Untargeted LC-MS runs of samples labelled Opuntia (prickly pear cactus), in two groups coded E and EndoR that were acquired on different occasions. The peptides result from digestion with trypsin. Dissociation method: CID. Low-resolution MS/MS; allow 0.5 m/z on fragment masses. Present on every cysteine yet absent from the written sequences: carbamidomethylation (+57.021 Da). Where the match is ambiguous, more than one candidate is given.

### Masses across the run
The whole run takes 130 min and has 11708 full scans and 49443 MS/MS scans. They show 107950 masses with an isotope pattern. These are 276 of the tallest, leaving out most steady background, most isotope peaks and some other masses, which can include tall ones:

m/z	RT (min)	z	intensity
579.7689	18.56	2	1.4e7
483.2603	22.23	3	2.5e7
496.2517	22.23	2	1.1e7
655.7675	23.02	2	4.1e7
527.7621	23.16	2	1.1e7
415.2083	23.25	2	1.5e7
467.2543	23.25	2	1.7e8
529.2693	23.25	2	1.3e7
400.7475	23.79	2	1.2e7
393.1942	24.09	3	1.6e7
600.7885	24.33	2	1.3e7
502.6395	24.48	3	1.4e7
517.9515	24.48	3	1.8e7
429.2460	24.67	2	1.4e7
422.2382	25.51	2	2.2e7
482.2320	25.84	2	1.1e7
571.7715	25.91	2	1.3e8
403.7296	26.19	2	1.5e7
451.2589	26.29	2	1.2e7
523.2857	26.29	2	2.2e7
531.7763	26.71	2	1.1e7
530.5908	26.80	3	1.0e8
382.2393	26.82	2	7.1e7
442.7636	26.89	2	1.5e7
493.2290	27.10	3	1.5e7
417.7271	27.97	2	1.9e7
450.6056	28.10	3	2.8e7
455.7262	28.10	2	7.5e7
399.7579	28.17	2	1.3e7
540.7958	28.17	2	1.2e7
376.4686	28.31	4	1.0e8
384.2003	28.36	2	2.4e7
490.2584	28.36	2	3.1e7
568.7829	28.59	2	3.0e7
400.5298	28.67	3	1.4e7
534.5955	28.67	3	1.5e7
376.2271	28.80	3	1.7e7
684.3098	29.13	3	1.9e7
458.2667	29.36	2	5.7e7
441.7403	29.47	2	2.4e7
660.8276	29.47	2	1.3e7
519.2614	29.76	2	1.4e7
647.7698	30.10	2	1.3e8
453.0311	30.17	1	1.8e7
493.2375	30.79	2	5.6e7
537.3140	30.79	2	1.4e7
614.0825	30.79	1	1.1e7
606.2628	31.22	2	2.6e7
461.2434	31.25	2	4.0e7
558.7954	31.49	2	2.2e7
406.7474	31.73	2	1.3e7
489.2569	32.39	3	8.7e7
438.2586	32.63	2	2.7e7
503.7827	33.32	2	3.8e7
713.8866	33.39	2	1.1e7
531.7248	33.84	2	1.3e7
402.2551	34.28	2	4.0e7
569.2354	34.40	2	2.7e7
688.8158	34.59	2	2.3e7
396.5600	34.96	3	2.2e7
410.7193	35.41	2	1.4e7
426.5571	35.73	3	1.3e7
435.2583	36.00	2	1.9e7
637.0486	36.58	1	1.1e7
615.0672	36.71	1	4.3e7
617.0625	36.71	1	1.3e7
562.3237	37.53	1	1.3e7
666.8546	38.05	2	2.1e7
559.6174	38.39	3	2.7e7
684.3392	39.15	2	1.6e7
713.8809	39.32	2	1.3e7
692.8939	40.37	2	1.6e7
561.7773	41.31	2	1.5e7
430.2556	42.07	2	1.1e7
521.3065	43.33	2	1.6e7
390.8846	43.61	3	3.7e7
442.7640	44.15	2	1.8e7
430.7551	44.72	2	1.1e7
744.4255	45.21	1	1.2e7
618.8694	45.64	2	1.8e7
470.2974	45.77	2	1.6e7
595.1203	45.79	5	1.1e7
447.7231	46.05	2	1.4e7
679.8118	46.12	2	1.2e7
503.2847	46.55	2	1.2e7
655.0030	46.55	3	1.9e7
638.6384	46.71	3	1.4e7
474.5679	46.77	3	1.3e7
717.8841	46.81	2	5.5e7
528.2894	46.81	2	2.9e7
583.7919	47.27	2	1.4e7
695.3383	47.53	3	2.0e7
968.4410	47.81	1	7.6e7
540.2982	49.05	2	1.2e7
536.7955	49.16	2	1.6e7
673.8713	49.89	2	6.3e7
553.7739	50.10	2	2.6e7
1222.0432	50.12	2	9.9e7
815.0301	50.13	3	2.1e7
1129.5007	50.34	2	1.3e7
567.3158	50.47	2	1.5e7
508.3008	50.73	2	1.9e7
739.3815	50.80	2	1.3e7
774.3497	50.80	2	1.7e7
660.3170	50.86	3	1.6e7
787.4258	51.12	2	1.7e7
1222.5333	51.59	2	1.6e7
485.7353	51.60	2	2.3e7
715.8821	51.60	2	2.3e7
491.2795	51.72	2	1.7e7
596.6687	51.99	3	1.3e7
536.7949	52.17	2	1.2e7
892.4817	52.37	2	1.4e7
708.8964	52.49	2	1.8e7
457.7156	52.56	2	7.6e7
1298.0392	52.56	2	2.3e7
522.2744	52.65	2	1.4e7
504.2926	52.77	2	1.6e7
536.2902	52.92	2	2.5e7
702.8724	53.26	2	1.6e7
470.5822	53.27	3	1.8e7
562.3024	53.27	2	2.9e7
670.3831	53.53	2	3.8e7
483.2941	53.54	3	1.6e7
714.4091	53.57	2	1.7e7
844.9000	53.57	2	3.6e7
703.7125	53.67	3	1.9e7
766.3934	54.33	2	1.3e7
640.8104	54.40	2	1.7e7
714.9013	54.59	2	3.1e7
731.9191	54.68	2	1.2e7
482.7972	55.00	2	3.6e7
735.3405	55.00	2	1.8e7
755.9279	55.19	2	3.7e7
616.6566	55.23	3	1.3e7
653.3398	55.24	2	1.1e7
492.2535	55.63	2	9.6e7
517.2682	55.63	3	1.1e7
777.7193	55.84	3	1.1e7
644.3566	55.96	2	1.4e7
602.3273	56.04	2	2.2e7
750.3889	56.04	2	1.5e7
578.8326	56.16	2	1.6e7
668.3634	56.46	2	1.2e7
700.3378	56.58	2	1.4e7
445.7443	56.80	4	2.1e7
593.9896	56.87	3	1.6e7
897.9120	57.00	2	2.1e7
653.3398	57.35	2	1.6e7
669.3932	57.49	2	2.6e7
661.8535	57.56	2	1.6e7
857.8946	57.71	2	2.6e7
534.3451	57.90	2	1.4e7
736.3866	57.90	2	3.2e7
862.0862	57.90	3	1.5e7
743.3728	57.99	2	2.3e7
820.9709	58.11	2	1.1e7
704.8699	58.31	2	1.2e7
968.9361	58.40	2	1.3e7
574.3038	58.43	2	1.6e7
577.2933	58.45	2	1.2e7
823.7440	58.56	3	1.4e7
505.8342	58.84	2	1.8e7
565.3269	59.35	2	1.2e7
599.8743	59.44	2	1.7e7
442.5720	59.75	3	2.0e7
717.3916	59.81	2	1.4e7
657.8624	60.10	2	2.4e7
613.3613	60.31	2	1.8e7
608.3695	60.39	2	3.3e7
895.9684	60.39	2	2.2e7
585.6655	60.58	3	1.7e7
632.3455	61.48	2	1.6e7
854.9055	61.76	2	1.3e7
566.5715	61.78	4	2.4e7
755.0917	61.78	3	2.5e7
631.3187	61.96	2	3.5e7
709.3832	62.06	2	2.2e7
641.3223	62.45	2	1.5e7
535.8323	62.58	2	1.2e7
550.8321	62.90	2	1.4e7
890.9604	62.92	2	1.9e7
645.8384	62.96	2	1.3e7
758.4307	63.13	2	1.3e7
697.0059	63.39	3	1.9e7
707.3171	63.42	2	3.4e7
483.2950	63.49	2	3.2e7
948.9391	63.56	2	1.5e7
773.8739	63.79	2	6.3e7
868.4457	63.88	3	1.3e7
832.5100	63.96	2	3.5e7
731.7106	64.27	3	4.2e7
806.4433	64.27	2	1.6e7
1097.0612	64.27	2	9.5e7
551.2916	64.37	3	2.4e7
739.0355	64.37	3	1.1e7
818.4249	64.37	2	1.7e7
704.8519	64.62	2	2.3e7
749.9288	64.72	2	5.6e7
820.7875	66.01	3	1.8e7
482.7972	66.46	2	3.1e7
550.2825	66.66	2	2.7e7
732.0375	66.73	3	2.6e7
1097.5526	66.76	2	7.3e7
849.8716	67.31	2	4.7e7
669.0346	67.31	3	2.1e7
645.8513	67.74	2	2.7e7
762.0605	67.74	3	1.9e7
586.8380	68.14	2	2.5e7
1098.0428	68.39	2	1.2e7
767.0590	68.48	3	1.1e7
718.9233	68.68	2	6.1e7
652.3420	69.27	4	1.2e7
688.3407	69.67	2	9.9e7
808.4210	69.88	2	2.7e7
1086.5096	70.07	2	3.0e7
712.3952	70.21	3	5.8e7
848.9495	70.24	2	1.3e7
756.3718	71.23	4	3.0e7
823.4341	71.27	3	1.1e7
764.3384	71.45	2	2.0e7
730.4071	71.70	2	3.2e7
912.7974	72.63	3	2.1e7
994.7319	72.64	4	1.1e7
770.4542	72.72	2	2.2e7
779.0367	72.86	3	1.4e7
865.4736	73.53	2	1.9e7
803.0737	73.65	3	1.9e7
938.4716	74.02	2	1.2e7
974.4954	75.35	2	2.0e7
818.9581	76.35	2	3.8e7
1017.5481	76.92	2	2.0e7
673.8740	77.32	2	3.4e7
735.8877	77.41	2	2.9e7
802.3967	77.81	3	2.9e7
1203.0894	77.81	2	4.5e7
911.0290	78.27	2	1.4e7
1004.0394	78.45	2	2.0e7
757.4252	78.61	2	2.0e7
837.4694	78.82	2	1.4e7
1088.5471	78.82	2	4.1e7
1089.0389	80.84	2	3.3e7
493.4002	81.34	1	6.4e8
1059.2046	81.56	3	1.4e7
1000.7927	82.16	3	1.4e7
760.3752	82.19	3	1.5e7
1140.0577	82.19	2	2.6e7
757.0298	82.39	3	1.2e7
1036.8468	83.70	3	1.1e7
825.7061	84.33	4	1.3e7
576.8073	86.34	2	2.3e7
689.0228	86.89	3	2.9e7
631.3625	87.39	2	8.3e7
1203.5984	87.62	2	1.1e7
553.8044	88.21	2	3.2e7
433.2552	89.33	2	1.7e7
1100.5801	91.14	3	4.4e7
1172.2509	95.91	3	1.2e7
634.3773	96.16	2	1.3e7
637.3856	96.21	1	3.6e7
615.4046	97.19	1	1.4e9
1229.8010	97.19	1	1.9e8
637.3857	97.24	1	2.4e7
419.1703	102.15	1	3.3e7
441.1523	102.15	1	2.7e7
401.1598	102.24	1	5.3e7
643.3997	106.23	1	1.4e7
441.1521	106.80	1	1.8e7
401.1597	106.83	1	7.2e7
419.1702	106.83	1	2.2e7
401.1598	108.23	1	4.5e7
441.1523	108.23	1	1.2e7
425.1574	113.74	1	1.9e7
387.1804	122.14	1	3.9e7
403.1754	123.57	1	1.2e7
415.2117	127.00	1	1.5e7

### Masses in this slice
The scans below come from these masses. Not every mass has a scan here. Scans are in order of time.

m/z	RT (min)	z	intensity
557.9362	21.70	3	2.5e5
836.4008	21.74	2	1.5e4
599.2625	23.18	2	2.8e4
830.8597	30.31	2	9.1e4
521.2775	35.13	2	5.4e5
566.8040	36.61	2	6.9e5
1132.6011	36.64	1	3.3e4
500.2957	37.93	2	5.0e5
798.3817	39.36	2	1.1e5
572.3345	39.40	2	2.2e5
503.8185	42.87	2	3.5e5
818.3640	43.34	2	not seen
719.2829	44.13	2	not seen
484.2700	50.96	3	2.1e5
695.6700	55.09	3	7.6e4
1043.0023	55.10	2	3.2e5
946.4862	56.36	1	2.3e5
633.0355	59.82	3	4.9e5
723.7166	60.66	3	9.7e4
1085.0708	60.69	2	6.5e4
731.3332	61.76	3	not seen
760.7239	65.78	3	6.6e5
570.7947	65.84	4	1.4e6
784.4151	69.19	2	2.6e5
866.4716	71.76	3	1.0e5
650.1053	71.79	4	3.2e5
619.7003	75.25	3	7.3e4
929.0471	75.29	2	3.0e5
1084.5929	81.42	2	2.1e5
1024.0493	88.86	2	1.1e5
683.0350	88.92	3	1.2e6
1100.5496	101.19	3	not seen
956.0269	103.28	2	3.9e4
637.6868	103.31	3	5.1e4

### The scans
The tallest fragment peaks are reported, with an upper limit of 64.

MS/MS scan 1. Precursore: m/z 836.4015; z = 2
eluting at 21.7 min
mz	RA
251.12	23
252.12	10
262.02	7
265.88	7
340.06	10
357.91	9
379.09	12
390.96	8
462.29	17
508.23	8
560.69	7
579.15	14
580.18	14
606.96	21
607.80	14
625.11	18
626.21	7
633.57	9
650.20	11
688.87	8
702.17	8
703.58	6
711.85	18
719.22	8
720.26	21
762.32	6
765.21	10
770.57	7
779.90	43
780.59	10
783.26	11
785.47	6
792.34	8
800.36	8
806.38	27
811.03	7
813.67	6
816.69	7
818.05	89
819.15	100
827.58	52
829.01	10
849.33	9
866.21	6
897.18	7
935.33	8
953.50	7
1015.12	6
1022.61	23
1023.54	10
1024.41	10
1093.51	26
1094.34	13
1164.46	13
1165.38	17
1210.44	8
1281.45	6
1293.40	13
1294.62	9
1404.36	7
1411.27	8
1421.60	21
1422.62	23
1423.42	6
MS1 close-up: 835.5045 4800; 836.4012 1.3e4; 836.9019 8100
Match: IHQEAASESSGLAESR
Conf.: 0.99
Next best: n/a
Explained peaks:
262.02 → y2
390.96 → y3
462.29 → y4
806.38 → y8
1093.51 → y11
1164.46 → y12
1293.40 → y13
1421.60 → y14
779.90 → y15^2
251.12 → b2
379.09 → b3
508.23 → b4
579.15 → b5
650.20 → b6
866.21 → b8
953.50 → b9
1210.44 → b12
1281.45 → b13
720.26 → b7-17
849.33 → b8-17
719.22 → y7 or b7-18
1022.61 → y10 or b10-18
827.58 → prec-18^2
1094.34 → y11 iso1

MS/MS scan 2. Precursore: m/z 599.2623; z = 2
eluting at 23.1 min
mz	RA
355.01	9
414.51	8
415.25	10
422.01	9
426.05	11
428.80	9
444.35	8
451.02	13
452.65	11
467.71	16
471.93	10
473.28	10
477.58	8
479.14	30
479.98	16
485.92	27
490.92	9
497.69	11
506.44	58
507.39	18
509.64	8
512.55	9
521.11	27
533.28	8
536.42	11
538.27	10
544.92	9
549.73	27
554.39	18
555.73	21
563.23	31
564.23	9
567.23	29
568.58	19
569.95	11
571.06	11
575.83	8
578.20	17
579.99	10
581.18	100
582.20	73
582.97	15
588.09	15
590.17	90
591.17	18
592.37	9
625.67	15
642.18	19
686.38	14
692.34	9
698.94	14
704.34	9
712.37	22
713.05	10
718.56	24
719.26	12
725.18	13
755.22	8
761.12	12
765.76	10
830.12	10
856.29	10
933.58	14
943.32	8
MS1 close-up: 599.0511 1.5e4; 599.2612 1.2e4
Match: VGVGCM(+15.99)VGSCR
Conf.: 0.99
Next best: n/a
Explained peaks:
422.01 → y3
479.14 → y4
578.20 → y5
725.18 → y6
473.28 → b5
719.26 → b7
590.17 → prec-18^2

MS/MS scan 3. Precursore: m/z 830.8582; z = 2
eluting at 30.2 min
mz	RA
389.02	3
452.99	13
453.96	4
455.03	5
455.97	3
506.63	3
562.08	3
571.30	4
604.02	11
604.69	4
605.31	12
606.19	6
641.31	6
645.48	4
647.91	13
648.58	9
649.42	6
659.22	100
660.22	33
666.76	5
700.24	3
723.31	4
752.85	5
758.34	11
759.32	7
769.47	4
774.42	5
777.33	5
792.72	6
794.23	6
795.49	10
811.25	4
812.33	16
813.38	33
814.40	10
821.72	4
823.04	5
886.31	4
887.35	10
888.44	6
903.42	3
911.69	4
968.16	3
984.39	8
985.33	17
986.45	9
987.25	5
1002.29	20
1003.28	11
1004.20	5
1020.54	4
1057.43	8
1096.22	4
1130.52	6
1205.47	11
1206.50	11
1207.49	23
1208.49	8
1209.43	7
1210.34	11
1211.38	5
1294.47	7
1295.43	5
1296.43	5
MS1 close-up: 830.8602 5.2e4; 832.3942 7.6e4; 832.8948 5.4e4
Match: LCDAANEEVPEEER
Conf.: 0.99
Next best: n/a
Explained peaks:
562.08 → y4
659.22 → y5
758.34 → y6
887.35 → y7
1130.52 → y9
389.02 → b3
903.42 → b8
1002.29 → b9
641.31 → y5-18
886.31 → b8-17
984.39 → b9-18
985.33 → b9-17
1210.34 → b11-18
660.22 → y5 iso1
759.32 → y6 iso1
888.44 → y7 iso1
986.45 → b9-17 iso1
1003.28 → b9 iso1

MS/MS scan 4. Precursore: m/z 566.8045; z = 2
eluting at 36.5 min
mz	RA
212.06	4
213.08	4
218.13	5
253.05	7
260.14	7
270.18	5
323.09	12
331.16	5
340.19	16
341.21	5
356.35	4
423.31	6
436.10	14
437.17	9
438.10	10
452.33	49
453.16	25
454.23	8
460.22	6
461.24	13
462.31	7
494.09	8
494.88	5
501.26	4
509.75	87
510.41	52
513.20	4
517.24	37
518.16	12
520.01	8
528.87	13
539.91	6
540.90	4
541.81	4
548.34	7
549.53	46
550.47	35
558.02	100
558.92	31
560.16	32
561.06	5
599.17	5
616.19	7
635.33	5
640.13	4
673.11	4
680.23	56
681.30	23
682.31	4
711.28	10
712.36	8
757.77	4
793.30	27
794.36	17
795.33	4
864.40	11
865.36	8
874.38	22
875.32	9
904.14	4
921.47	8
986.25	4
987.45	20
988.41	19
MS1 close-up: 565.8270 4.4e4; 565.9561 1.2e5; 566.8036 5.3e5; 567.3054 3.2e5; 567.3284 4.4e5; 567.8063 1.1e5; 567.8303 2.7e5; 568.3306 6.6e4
Match: NPQLYGELAK
Conf.: 0.99
Next best: n/a
Explained peaks:
218.13 → y2
331.16 → y3
460.22 → y4
517.24 → y5
680.23 → y6
793.30 → y7
921.47 → y8
461.24 → y8^2
509.75 → y9^2
212.06 → b2
340.19 → b3
616.19 → b5
673.11 → b6
986.25 → b9
323.09 → b3-17
436.10 → b4-17
599.17 → b5-17
558.02 → prec-18^2
518.16 → y5 iso1
681.30 → y6 iso1
794.36 → y7 iso1

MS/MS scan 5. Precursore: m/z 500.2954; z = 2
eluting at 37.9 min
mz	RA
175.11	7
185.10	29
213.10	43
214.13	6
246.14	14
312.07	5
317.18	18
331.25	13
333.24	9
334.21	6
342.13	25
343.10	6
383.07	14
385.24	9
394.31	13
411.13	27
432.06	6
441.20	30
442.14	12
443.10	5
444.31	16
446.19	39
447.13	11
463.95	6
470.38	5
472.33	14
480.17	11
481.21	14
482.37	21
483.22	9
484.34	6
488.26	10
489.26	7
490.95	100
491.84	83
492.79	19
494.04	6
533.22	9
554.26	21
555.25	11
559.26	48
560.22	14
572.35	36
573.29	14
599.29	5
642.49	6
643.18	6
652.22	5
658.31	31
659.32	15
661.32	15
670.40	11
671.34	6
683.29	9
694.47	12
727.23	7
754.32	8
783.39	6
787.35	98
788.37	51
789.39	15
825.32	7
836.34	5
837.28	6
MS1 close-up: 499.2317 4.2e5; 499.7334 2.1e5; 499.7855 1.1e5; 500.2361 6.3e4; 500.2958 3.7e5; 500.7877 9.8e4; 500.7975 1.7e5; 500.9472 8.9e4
Match: LVEVIEAAR
Conf.: 0.99
Next best: n/a
Explained peaks:
175.11 → y1
246.14 → y2
317.18 → y3
446.19 → y4
559.26 → y5
658.31 → y6
787.35 → y7
394.31 → y7^2
213.10 → b2
342.13 → b3
441.20 → b4
554.26 → b5
683.29 → b6
754.32 → b7
825.32 → b8
185.10 → a2
490.95 → prec-18^2
442.14 → b4 iso1
447.13 → y4 iso1
560.22 → y5 iso1
659.32 → y6 iso1
788.37 → y7 iso1

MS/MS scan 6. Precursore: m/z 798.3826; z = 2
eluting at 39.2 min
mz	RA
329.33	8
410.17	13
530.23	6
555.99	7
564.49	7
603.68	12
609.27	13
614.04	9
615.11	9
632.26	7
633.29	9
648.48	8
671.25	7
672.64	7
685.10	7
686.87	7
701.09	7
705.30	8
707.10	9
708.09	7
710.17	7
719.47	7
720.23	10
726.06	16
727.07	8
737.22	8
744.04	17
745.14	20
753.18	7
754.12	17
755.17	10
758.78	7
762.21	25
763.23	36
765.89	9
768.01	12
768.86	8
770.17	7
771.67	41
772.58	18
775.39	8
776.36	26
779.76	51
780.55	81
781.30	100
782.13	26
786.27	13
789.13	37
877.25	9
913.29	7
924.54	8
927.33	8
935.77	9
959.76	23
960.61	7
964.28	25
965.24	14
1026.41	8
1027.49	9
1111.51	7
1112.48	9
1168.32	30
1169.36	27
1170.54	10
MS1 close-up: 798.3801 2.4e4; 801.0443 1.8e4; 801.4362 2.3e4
Match: GTVAVGFSTNDN(+0.98)GEVK
Conf.: 0.75
Next best: GTVAVGFSTN(+0.98)DNGEVK [0.15]
Explained peaks for the leading candidate:
776.36 → y7
877.25 → y8
964.28 → y9
1111.51 → y10
1168.32 → y11
632.26 → b7
530.23 → y5-17
410.17 → b5-18
789.13 → prec-18^2
965.24 → y9 iso1
1169.36 → y11 iso1

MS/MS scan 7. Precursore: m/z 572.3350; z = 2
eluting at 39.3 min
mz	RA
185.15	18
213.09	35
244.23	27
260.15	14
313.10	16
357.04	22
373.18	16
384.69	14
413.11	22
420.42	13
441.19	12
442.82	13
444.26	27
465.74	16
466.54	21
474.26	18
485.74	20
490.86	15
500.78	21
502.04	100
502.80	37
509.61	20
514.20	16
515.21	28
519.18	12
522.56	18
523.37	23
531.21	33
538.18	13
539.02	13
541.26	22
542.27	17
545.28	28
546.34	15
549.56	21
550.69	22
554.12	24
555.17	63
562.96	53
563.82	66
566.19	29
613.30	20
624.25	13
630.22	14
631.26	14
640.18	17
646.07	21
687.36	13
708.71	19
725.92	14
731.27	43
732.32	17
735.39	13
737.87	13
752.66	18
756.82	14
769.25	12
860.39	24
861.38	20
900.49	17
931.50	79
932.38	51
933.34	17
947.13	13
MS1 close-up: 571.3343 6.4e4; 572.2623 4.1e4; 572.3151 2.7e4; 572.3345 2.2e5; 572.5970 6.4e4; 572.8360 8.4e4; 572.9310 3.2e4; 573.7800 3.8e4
Match: VLAETVSSLPK
Conf.: 0.99
Next best: n/a
Explained peaks:
244.23 → y2
357.04 → y3
444.26 → y4
531.21 → y5
630.22 → y6
731.27 → y7
860.39 → y8
931.50 → y9
213.09 → b2
413.11 → b4
514.20 → b5
613.30 → b6
900.49 → b9
769.25 → b8-18
185.15 → a2
562.96 → prec-18^2
732.32 → y7 iso1
932.38 → y9 iso1

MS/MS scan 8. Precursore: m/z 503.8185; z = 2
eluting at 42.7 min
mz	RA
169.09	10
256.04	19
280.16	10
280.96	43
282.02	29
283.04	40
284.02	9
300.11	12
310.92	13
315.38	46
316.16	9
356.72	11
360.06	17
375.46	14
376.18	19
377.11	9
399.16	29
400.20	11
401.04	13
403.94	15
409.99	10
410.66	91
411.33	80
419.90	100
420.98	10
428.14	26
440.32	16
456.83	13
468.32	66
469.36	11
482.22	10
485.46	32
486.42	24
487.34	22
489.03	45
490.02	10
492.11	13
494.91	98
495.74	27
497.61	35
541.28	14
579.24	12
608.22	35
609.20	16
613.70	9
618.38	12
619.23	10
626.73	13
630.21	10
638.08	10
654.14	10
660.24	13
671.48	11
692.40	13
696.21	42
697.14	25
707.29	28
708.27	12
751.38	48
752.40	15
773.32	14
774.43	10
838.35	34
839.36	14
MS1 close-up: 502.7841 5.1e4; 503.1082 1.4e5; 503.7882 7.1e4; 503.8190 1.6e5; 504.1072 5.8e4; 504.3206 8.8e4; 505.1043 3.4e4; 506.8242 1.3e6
Match: APSPLLLPAK
Conf.: 0.99
Next best: n/a
Explained peaks:
428.14 → y4
541.28 → y5
751.38 → y7
376.18 → y7^2
838.35 → y8
419.90 → y8^2
468.32 → y9^2
169.09 → b2
256.04 → b3
579.24 → b6
692.40 → b7
494.91 → prec-18^2
752.40 → y7 iso1
839.36 → y8 iso1

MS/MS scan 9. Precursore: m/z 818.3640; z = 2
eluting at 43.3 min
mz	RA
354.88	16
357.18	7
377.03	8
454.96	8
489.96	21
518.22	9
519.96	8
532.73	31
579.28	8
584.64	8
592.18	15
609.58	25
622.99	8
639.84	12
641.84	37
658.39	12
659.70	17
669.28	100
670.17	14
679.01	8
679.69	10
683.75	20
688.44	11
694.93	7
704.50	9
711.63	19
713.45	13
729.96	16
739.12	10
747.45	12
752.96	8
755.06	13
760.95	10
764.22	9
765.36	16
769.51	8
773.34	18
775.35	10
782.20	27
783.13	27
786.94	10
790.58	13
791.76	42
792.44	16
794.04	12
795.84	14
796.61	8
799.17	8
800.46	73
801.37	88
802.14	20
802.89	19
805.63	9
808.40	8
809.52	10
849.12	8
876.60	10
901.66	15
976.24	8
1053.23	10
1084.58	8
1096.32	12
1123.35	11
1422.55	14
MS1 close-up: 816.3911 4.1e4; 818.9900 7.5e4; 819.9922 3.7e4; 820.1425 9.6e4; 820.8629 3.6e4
Match: NVYYEADSDSIMTK
Conf.: 0.45
Next best: n/a
Explained peaks:
579.28 → y5
1096.32 → y10
1422.55 → y12
377.03 → b3
669.28 → b5
809.52 → prec-18^2
670.17 → b5 iso1

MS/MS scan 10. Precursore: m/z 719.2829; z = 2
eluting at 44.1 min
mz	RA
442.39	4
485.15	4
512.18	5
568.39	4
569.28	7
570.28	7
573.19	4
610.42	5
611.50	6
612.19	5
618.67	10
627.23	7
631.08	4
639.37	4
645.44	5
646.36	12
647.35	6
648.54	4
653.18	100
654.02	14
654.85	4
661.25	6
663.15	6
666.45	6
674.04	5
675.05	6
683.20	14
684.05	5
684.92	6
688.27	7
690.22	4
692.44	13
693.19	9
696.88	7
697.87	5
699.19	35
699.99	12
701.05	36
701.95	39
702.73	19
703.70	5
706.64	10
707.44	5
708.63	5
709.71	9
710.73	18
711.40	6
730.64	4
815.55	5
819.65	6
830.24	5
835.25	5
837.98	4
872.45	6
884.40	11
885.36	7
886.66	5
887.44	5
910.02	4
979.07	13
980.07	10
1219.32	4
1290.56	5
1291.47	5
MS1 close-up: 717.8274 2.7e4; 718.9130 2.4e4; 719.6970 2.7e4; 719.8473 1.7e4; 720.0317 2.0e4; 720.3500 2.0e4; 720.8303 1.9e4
Match: IEEIDDDEEMAE
Conf.: 0.90
Next best: n/a
Explained peaks:
485.15 → b4
830.24 → b7
1219.32 → b10
1290.56 → b11
1291.47 → b11 iso1

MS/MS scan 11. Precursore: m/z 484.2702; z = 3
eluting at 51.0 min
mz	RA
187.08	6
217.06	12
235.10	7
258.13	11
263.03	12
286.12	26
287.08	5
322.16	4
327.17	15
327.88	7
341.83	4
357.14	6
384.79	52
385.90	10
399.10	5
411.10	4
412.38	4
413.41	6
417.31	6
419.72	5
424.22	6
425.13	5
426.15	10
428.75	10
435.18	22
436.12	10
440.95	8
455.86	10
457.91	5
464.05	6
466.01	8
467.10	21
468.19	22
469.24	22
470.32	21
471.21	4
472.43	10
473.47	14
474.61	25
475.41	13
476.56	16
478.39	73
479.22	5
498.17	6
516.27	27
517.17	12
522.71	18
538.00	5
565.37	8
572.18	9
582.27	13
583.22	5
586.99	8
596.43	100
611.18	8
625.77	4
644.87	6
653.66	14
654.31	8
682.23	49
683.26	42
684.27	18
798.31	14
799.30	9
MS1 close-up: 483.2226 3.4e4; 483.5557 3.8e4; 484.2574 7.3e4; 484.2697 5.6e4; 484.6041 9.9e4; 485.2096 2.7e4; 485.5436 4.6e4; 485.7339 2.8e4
Match: RFLVHDTLFFR
Conf.: 0.99
Next best: n/a
Explained peaks:
322.16 → y2
469.24 → y3
235.10 → y3^2
582.27 → y4
798.31 → y6
468.19 → y7^2
417.31 → b3
516.27 → b4
327.17 → b5^2
384.79 → b6^2
435.18 → b7^2
286.12 → b2-18
478.39 → prec-18^3
517.17 → b4 iso1
583.22 → y4 iso1
799.30 → y6 iso1

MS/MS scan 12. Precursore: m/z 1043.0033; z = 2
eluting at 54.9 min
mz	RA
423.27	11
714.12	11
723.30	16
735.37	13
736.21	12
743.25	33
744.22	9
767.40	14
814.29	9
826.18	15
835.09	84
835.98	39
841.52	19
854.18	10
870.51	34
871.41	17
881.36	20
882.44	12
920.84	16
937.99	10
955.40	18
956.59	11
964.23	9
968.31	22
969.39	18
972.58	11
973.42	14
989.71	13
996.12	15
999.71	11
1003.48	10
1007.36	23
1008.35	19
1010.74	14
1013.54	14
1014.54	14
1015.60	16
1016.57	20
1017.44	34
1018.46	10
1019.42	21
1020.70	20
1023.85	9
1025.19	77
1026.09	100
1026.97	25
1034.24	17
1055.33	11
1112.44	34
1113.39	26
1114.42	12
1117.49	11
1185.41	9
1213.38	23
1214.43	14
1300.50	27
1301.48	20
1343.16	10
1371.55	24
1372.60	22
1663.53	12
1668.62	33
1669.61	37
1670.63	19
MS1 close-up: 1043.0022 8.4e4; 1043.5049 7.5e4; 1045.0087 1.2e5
Match: LMTAPAEASTGSSSANWLYK
Conf.: 0.99
Next best: n/a
Explained peaks:
423.27 → y3
723.30 → y5
881.36 → y7
968.31 → y8
1055.33 → y9
1112.44 → y10
1213.38 → y11
1300.50 → y12
1371.55 → y13
1668.62 → y16
835.09 → y16^2
870.51 → y17^2
920.84 → y18^2
714.12 → b7
973.42 → b10
1117.49 → b12
955.40 → b10-18
882.44 → y7 iso1
956.59 → b10-18 iso1
1113.39 → y10 iso1
1214.43 → y11 iso1
1301.48 → y12 iso1
1372.60 → y13 iso1
1669.61 → y16 iso1

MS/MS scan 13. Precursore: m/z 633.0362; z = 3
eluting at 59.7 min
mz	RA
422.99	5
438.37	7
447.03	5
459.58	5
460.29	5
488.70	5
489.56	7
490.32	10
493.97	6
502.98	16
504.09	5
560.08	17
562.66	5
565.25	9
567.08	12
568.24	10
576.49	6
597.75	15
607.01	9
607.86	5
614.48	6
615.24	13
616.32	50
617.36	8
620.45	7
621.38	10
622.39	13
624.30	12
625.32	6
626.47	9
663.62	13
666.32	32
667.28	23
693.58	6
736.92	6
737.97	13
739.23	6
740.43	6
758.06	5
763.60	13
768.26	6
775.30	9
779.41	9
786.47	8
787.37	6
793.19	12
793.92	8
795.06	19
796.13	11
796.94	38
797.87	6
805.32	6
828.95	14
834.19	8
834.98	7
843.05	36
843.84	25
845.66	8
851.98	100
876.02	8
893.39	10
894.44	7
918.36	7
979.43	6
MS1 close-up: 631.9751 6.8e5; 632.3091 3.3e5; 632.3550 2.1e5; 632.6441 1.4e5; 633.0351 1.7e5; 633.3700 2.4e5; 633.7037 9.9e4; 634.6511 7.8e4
Match: VILVGHSAGGLNLTAALYK
Conf.: 0.99
Next best: n/a
Explained peaks:
565.25 → y5
666.32 → y6
779.41 → y7
893.39 → y8
736.92 → y15^2
843.05 → y17^2
502.98 → b11^2
560.08 → b12^2
616.32 → b13^2
737.97 → b16^2
876.02 → b18^2
894.44 → y8 iso1

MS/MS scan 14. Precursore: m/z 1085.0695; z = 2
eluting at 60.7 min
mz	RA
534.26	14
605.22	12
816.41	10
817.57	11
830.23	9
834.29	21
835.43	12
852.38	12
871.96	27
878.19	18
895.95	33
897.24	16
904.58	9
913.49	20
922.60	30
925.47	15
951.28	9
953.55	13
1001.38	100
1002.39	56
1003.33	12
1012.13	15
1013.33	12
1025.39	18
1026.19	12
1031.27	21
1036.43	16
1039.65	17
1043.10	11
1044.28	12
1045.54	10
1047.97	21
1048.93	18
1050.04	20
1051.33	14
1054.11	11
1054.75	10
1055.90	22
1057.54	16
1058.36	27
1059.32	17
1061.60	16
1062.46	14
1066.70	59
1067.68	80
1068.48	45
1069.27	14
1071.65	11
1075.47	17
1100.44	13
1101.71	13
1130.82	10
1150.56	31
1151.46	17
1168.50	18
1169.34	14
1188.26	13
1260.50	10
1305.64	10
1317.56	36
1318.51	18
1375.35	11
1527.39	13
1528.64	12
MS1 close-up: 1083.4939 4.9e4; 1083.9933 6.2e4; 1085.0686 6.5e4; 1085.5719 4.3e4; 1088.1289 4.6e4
Match: ILVTGTGPIGCVPGELASQGSR
Conf.: 0.90
Next best: n/a
Explained peaks:
534.26 → y5
605.22 → y6
904.58 → y9
1001.38 → y10
1100.44 → y11
1260.50 → y12
1317.56 → y13
871.96 → y18^2
922.60 → y19^2
852.38 → b9
1168.50 → b12
830.23 → y8-17
1150.56 → b12-18
834.29 → b9-18 or y17-18^2
1002.39 → y10 iso1
1151.46 → b12-18 iso1
1169.34 → b12 iso1
1318.51 → y13 iso1

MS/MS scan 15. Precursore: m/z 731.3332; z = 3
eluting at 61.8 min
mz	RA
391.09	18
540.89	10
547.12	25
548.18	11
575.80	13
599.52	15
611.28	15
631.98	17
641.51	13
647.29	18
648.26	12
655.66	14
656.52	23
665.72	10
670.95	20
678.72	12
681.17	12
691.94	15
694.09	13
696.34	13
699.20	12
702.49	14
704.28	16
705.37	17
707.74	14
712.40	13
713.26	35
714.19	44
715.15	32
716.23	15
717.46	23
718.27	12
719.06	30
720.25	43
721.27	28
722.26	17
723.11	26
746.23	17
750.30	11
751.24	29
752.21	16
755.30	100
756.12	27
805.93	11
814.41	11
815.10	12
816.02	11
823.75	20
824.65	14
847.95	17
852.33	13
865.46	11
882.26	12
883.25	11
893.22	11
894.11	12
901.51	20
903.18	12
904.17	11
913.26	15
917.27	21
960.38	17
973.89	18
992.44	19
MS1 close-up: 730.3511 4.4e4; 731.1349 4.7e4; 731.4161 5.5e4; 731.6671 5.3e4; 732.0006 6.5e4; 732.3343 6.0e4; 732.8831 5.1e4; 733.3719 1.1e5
Match: IHGNSGDQWSDLMGFGVSER
Conf.: 0.90
Next best: n/a
Explained peaks:
391.09 → y3
547.12 → y5
751.24 → y7
882.26 → y8
681.17 → b7
655.66 → b12^2
901.51 → b17^2
599.52 → y11^2 or b11^2
752.21 → y7 iso1

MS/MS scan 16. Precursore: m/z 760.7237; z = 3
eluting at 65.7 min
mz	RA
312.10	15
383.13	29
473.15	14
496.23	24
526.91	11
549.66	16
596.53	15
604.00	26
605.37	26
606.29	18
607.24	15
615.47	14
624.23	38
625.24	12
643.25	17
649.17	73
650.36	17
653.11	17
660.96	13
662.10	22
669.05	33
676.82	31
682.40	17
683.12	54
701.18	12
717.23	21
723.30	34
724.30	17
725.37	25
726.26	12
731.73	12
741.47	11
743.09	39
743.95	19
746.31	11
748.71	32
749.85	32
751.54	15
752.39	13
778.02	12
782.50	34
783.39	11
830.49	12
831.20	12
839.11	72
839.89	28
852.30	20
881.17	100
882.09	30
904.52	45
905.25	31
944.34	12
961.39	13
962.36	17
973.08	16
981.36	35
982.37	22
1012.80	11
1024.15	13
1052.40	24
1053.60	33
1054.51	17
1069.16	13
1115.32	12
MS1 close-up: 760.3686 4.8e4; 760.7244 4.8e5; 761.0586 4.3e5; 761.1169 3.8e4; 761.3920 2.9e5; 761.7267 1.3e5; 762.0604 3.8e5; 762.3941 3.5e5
Match: AFSHM(+15.99)LNLANLAEEVQIAHR
Conf.: 0.98
Next best: n/a
Explained peaks:
312.10 → y2
383.13 → y3
496.23 → y4
624.23 → y5
723.30 → y6
852.30 → y7
981.36 → y8
1052.40 → y9
1115.32 → b10
1053.60 → b19^2
526.91 → y9^2 or y14^3
625.24 → y5 iso1
724.30 → y6 iso1
982.37 → y8 iso1

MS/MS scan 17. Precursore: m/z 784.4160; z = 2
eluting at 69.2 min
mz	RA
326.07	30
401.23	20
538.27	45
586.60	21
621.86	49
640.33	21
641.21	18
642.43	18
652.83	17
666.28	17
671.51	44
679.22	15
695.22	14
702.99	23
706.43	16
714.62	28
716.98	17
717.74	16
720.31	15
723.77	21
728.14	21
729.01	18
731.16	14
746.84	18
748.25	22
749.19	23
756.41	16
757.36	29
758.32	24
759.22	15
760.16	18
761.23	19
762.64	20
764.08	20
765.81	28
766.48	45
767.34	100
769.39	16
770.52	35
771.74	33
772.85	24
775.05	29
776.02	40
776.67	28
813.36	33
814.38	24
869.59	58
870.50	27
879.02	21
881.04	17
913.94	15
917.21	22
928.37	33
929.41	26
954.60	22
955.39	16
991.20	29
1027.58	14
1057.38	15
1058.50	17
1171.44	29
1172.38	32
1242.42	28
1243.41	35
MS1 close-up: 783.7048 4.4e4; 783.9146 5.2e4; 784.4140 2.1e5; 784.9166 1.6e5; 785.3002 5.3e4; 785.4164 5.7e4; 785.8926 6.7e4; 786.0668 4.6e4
Match: (+42.01)-ALVANEDFQHILR
Conf.: 0.99
Next best: n/a
Explained peaks:
401.23 → y3
538.27 → y4
666.28 → y5
813.36 → y6
928.37 → y7
1057.38 → y8
1171.44 → y9
1242.42 → y10
621.86 → y10^2
671.51 → y11^2
326.07 → b3
640.33 → b6

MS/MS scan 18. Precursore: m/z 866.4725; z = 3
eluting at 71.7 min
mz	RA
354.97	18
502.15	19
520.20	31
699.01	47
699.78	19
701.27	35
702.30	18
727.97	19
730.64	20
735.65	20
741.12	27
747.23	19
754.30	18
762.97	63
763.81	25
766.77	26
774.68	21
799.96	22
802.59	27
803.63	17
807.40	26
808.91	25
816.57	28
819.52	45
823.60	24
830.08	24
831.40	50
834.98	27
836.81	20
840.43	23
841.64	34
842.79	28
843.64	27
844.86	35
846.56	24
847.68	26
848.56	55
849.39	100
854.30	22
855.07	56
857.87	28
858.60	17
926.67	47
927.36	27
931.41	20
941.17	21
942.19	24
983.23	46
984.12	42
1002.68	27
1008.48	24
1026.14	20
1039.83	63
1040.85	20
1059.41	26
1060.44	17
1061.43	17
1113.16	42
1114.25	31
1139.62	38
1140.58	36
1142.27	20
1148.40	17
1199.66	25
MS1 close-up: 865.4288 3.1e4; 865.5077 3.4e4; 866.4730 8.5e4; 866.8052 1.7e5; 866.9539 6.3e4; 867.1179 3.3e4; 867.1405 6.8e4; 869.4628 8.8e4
Match: EATAFLLDVLKPNLPEHGYLQTK
Conf.: 0.98
Next best: n/a
Explained peaks:
846.56 → y7
699.01 → y12^2
762.97 → y13^2
819.52 → y14^2
926.67 → y16^2
983.23 → y17^2
1039.83 → y18^2
1113.16 → y19^2
799.96 → y21^3
520.20 → b5
502.15 → b5-18

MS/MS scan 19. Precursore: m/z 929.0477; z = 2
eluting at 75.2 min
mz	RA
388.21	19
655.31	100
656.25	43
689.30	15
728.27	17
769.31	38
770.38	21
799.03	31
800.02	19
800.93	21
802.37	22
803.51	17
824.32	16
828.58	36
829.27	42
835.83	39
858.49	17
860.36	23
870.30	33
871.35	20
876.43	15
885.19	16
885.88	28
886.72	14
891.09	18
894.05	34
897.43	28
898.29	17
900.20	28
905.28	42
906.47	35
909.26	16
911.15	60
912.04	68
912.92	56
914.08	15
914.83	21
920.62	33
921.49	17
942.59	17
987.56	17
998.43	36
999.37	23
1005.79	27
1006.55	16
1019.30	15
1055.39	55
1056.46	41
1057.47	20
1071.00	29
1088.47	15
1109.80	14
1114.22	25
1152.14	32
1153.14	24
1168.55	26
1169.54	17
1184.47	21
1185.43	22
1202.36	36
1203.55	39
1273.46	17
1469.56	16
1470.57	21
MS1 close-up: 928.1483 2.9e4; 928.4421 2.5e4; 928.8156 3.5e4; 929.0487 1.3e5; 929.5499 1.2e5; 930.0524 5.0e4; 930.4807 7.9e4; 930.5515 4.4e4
Match: VLLLSYIGGATNPGILQK
Conf.: 0.90
Next best: n/a
Explained peaks:
388.21 → y3
655.31 → y6
769.31 → y7
870.30 → y8
998.43 → y10
1055.39 → y11
1168.55 → y12
689.30 → b6
802.37 → b7
987.56 → b10
1088.47 → b11
1469.56 → b15
1184.47 → b12-18
1185.43 → b12-17
656.25 → y6 iso1
770.38 → y7 iso1
871.35 → y8 iso1
999.37 → y10 iso1
1056.46 → y11 iso1
1169.54 → y12 iso1

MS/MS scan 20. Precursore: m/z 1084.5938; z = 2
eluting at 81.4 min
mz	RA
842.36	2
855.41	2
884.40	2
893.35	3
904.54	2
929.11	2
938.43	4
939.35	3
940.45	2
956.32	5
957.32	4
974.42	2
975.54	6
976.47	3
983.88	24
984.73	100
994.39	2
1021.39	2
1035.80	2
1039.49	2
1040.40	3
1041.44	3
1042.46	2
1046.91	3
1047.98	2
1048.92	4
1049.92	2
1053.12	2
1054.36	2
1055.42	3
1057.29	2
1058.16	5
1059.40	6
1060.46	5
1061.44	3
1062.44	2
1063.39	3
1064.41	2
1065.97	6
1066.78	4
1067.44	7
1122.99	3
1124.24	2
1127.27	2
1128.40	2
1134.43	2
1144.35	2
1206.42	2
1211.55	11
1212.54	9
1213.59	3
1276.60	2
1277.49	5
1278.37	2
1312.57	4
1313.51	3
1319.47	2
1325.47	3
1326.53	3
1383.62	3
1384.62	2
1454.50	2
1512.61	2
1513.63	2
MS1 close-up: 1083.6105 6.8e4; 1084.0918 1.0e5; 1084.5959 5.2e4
Match: FTLIIPVATASVERAFSSMK
Conf.: 0.30
Next best: n/a
Explained peaks:
1054.36 → y9
855.41 → b8

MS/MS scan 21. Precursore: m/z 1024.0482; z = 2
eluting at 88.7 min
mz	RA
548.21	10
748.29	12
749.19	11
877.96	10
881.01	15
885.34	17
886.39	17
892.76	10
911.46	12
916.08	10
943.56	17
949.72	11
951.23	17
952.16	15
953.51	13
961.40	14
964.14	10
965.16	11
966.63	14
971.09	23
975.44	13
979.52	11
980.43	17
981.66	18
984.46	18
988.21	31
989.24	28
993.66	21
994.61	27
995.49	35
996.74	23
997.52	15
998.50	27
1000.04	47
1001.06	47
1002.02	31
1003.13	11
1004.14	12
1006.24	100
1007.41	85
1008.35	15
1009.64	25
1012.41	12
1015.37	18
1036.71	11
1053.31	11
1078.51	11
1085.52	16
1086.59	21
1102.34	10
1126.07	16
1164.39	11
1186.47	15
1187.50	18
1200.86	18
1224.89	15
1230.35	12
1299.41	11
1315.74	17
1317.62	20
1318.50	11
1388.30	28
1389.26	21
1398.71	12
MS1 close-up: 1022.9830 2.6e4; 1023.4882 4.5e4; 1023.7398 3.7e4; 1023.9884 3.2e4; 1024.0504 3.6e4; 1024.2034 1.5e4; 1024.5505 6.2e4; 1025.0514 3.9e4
Match: FGIVEALMTTVHSITATQK
Conf.: 0.90
Next best: n/a
Explained peaks:
548.21 → y5
748.29 → y7
885.34 → y8
984.46 → y9
1085.52 → y10
1186.47 → y11
1317.62 → y12
1015.37 → prec-18^2
1318.50 → y12 iso1

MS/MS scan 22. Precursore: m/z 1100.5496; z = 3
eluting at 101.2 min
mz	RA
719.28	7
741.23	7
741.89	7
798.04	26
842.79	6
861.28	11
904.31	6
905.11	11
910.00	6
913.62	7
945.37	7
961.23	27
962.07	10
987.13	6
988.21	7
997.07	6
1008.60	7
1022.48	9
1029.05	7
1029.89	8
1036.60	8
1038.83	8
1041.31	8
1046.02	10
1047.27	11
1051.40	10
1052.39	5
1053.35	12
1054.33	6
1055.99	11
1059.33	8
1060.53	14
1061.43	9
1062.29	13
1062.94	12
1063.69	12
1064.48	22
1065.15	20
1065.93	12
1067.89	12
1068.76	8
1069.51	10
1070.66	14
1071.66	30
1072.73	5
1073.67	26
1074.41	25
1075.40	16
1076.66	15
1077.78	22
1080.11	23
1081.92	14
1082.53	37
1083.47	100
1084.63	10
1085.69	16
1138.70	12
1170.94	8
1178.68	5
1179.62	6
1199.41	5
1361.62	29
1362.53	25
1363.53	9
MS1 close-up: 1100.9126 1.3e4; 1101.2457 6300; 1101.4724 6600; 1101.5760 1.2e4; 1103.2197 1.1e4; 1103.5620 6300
Match: unassigned

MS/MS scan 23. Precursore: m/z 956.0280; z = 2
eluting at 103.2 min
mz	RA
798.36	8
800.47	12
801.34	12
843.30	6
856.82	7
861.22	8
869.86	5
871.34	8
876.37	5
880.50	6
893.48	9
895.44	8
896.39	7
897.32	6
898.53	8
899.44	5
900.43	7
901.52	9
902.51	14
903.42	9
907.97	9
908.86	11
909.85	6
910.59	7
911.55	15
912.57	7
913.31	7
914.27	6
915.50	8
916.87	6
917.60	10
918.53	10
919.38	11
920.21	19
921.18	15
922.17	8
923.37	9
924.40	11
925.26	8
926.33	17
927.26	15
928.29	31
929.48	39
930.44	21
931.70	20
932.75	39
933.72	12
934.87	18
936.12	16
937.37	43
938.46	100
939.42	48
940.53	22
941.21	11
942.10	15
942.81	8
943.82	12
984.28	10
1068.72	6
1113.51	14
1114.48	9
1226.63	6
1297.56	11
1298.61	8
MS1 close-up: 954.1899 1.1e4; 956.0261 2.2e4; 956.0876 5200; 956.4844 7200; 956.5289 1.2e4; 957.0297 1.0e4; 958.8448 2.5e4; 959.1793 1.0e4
Match: EAQEGVAIEIAEAVIGALK
Conf.: 0.90
Next best: n/a
Explained peaks:
800.47 → y8
871.34 → y9
984.28 → y10
1113.51 → y11
1226.63 → y12
1297.56 → y13
798.36 → b8
1114.48 → y11 iso1
1298.61 → y13 iso1

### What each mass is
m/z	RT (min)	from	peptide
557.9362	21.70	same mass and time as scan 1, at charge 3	IHQEAASESSGLAESR
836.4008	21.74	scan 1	IHQEAASESSGLAESR
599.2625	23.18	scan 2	VGVGCM(+15.99)VGSCR
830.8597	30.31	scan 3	LCDAANEEVPEEER
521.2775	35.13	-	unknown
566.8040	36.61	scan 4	NPQLYGELAK
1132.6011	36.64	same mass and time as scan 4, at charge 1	NPQLYGELAK
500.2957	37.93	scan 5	LVEVIEAAR
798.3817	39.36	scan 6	GTVAVGFSTNDN(+0.98)GEVK (site uncertain)
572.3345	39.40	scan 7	VLAETVSSLPK
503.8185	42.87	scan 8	APSPLLLPAK
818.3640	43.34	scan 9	NVYYEADSDSIMTK (only a guess)
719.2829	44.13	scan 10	IEEIDDDEEMAE
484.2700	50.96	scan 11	RFLVHDTLFFR
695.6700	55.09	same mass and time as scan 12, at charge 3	LMTAPAEASTGSSSANWLYK
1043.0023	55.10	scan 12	LMTAPAEASTGSSSANWLYK
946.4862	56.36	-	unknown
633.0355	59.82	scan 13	VILVGHSAGGLNLTAALYK
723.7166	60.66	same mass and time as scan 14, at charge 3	ILVTGTGPIGCVPGELASQGSR
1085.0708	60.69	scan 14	ILVTGTGPIGCVPGELASQGSR
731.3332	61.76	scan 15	IHGNSGDQWSDLMGFGVSER
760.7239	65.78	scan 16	AFSHM(+15.99)LNLANLAEEVQIAHR
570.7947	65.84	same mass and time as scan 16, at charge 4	AFSHM(+15.99)LNLANLAEEVQIAHR
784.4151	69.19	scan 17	(+42.01)-ALVANEDFQHILR
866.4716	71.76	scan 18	EATAFLLDVLKPNLPEHGYLQTK
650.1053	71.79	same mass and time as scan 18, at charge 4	EATAFLLDVLKPNLPEHGYLQTK
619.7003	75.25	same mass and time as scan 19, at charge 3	VLLLSYIGGATNPGILQK
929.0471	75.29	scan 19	VLLLSYIGGATNPGILQK
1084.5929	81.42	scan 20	FTLIIPVATASVERAFSSMK (only a guess)
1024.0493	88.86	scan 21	FGIVEALMTTVHSITATQK
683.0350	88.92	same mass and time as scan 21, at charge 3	FGIVEALMTTVHSITATQK
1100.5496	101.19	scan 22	unknown
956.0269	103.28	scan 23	EAQEGVAIEIAEAVIGALK
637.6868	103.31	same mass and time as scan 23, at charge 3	EAQEGVAIEIAEAVIGALK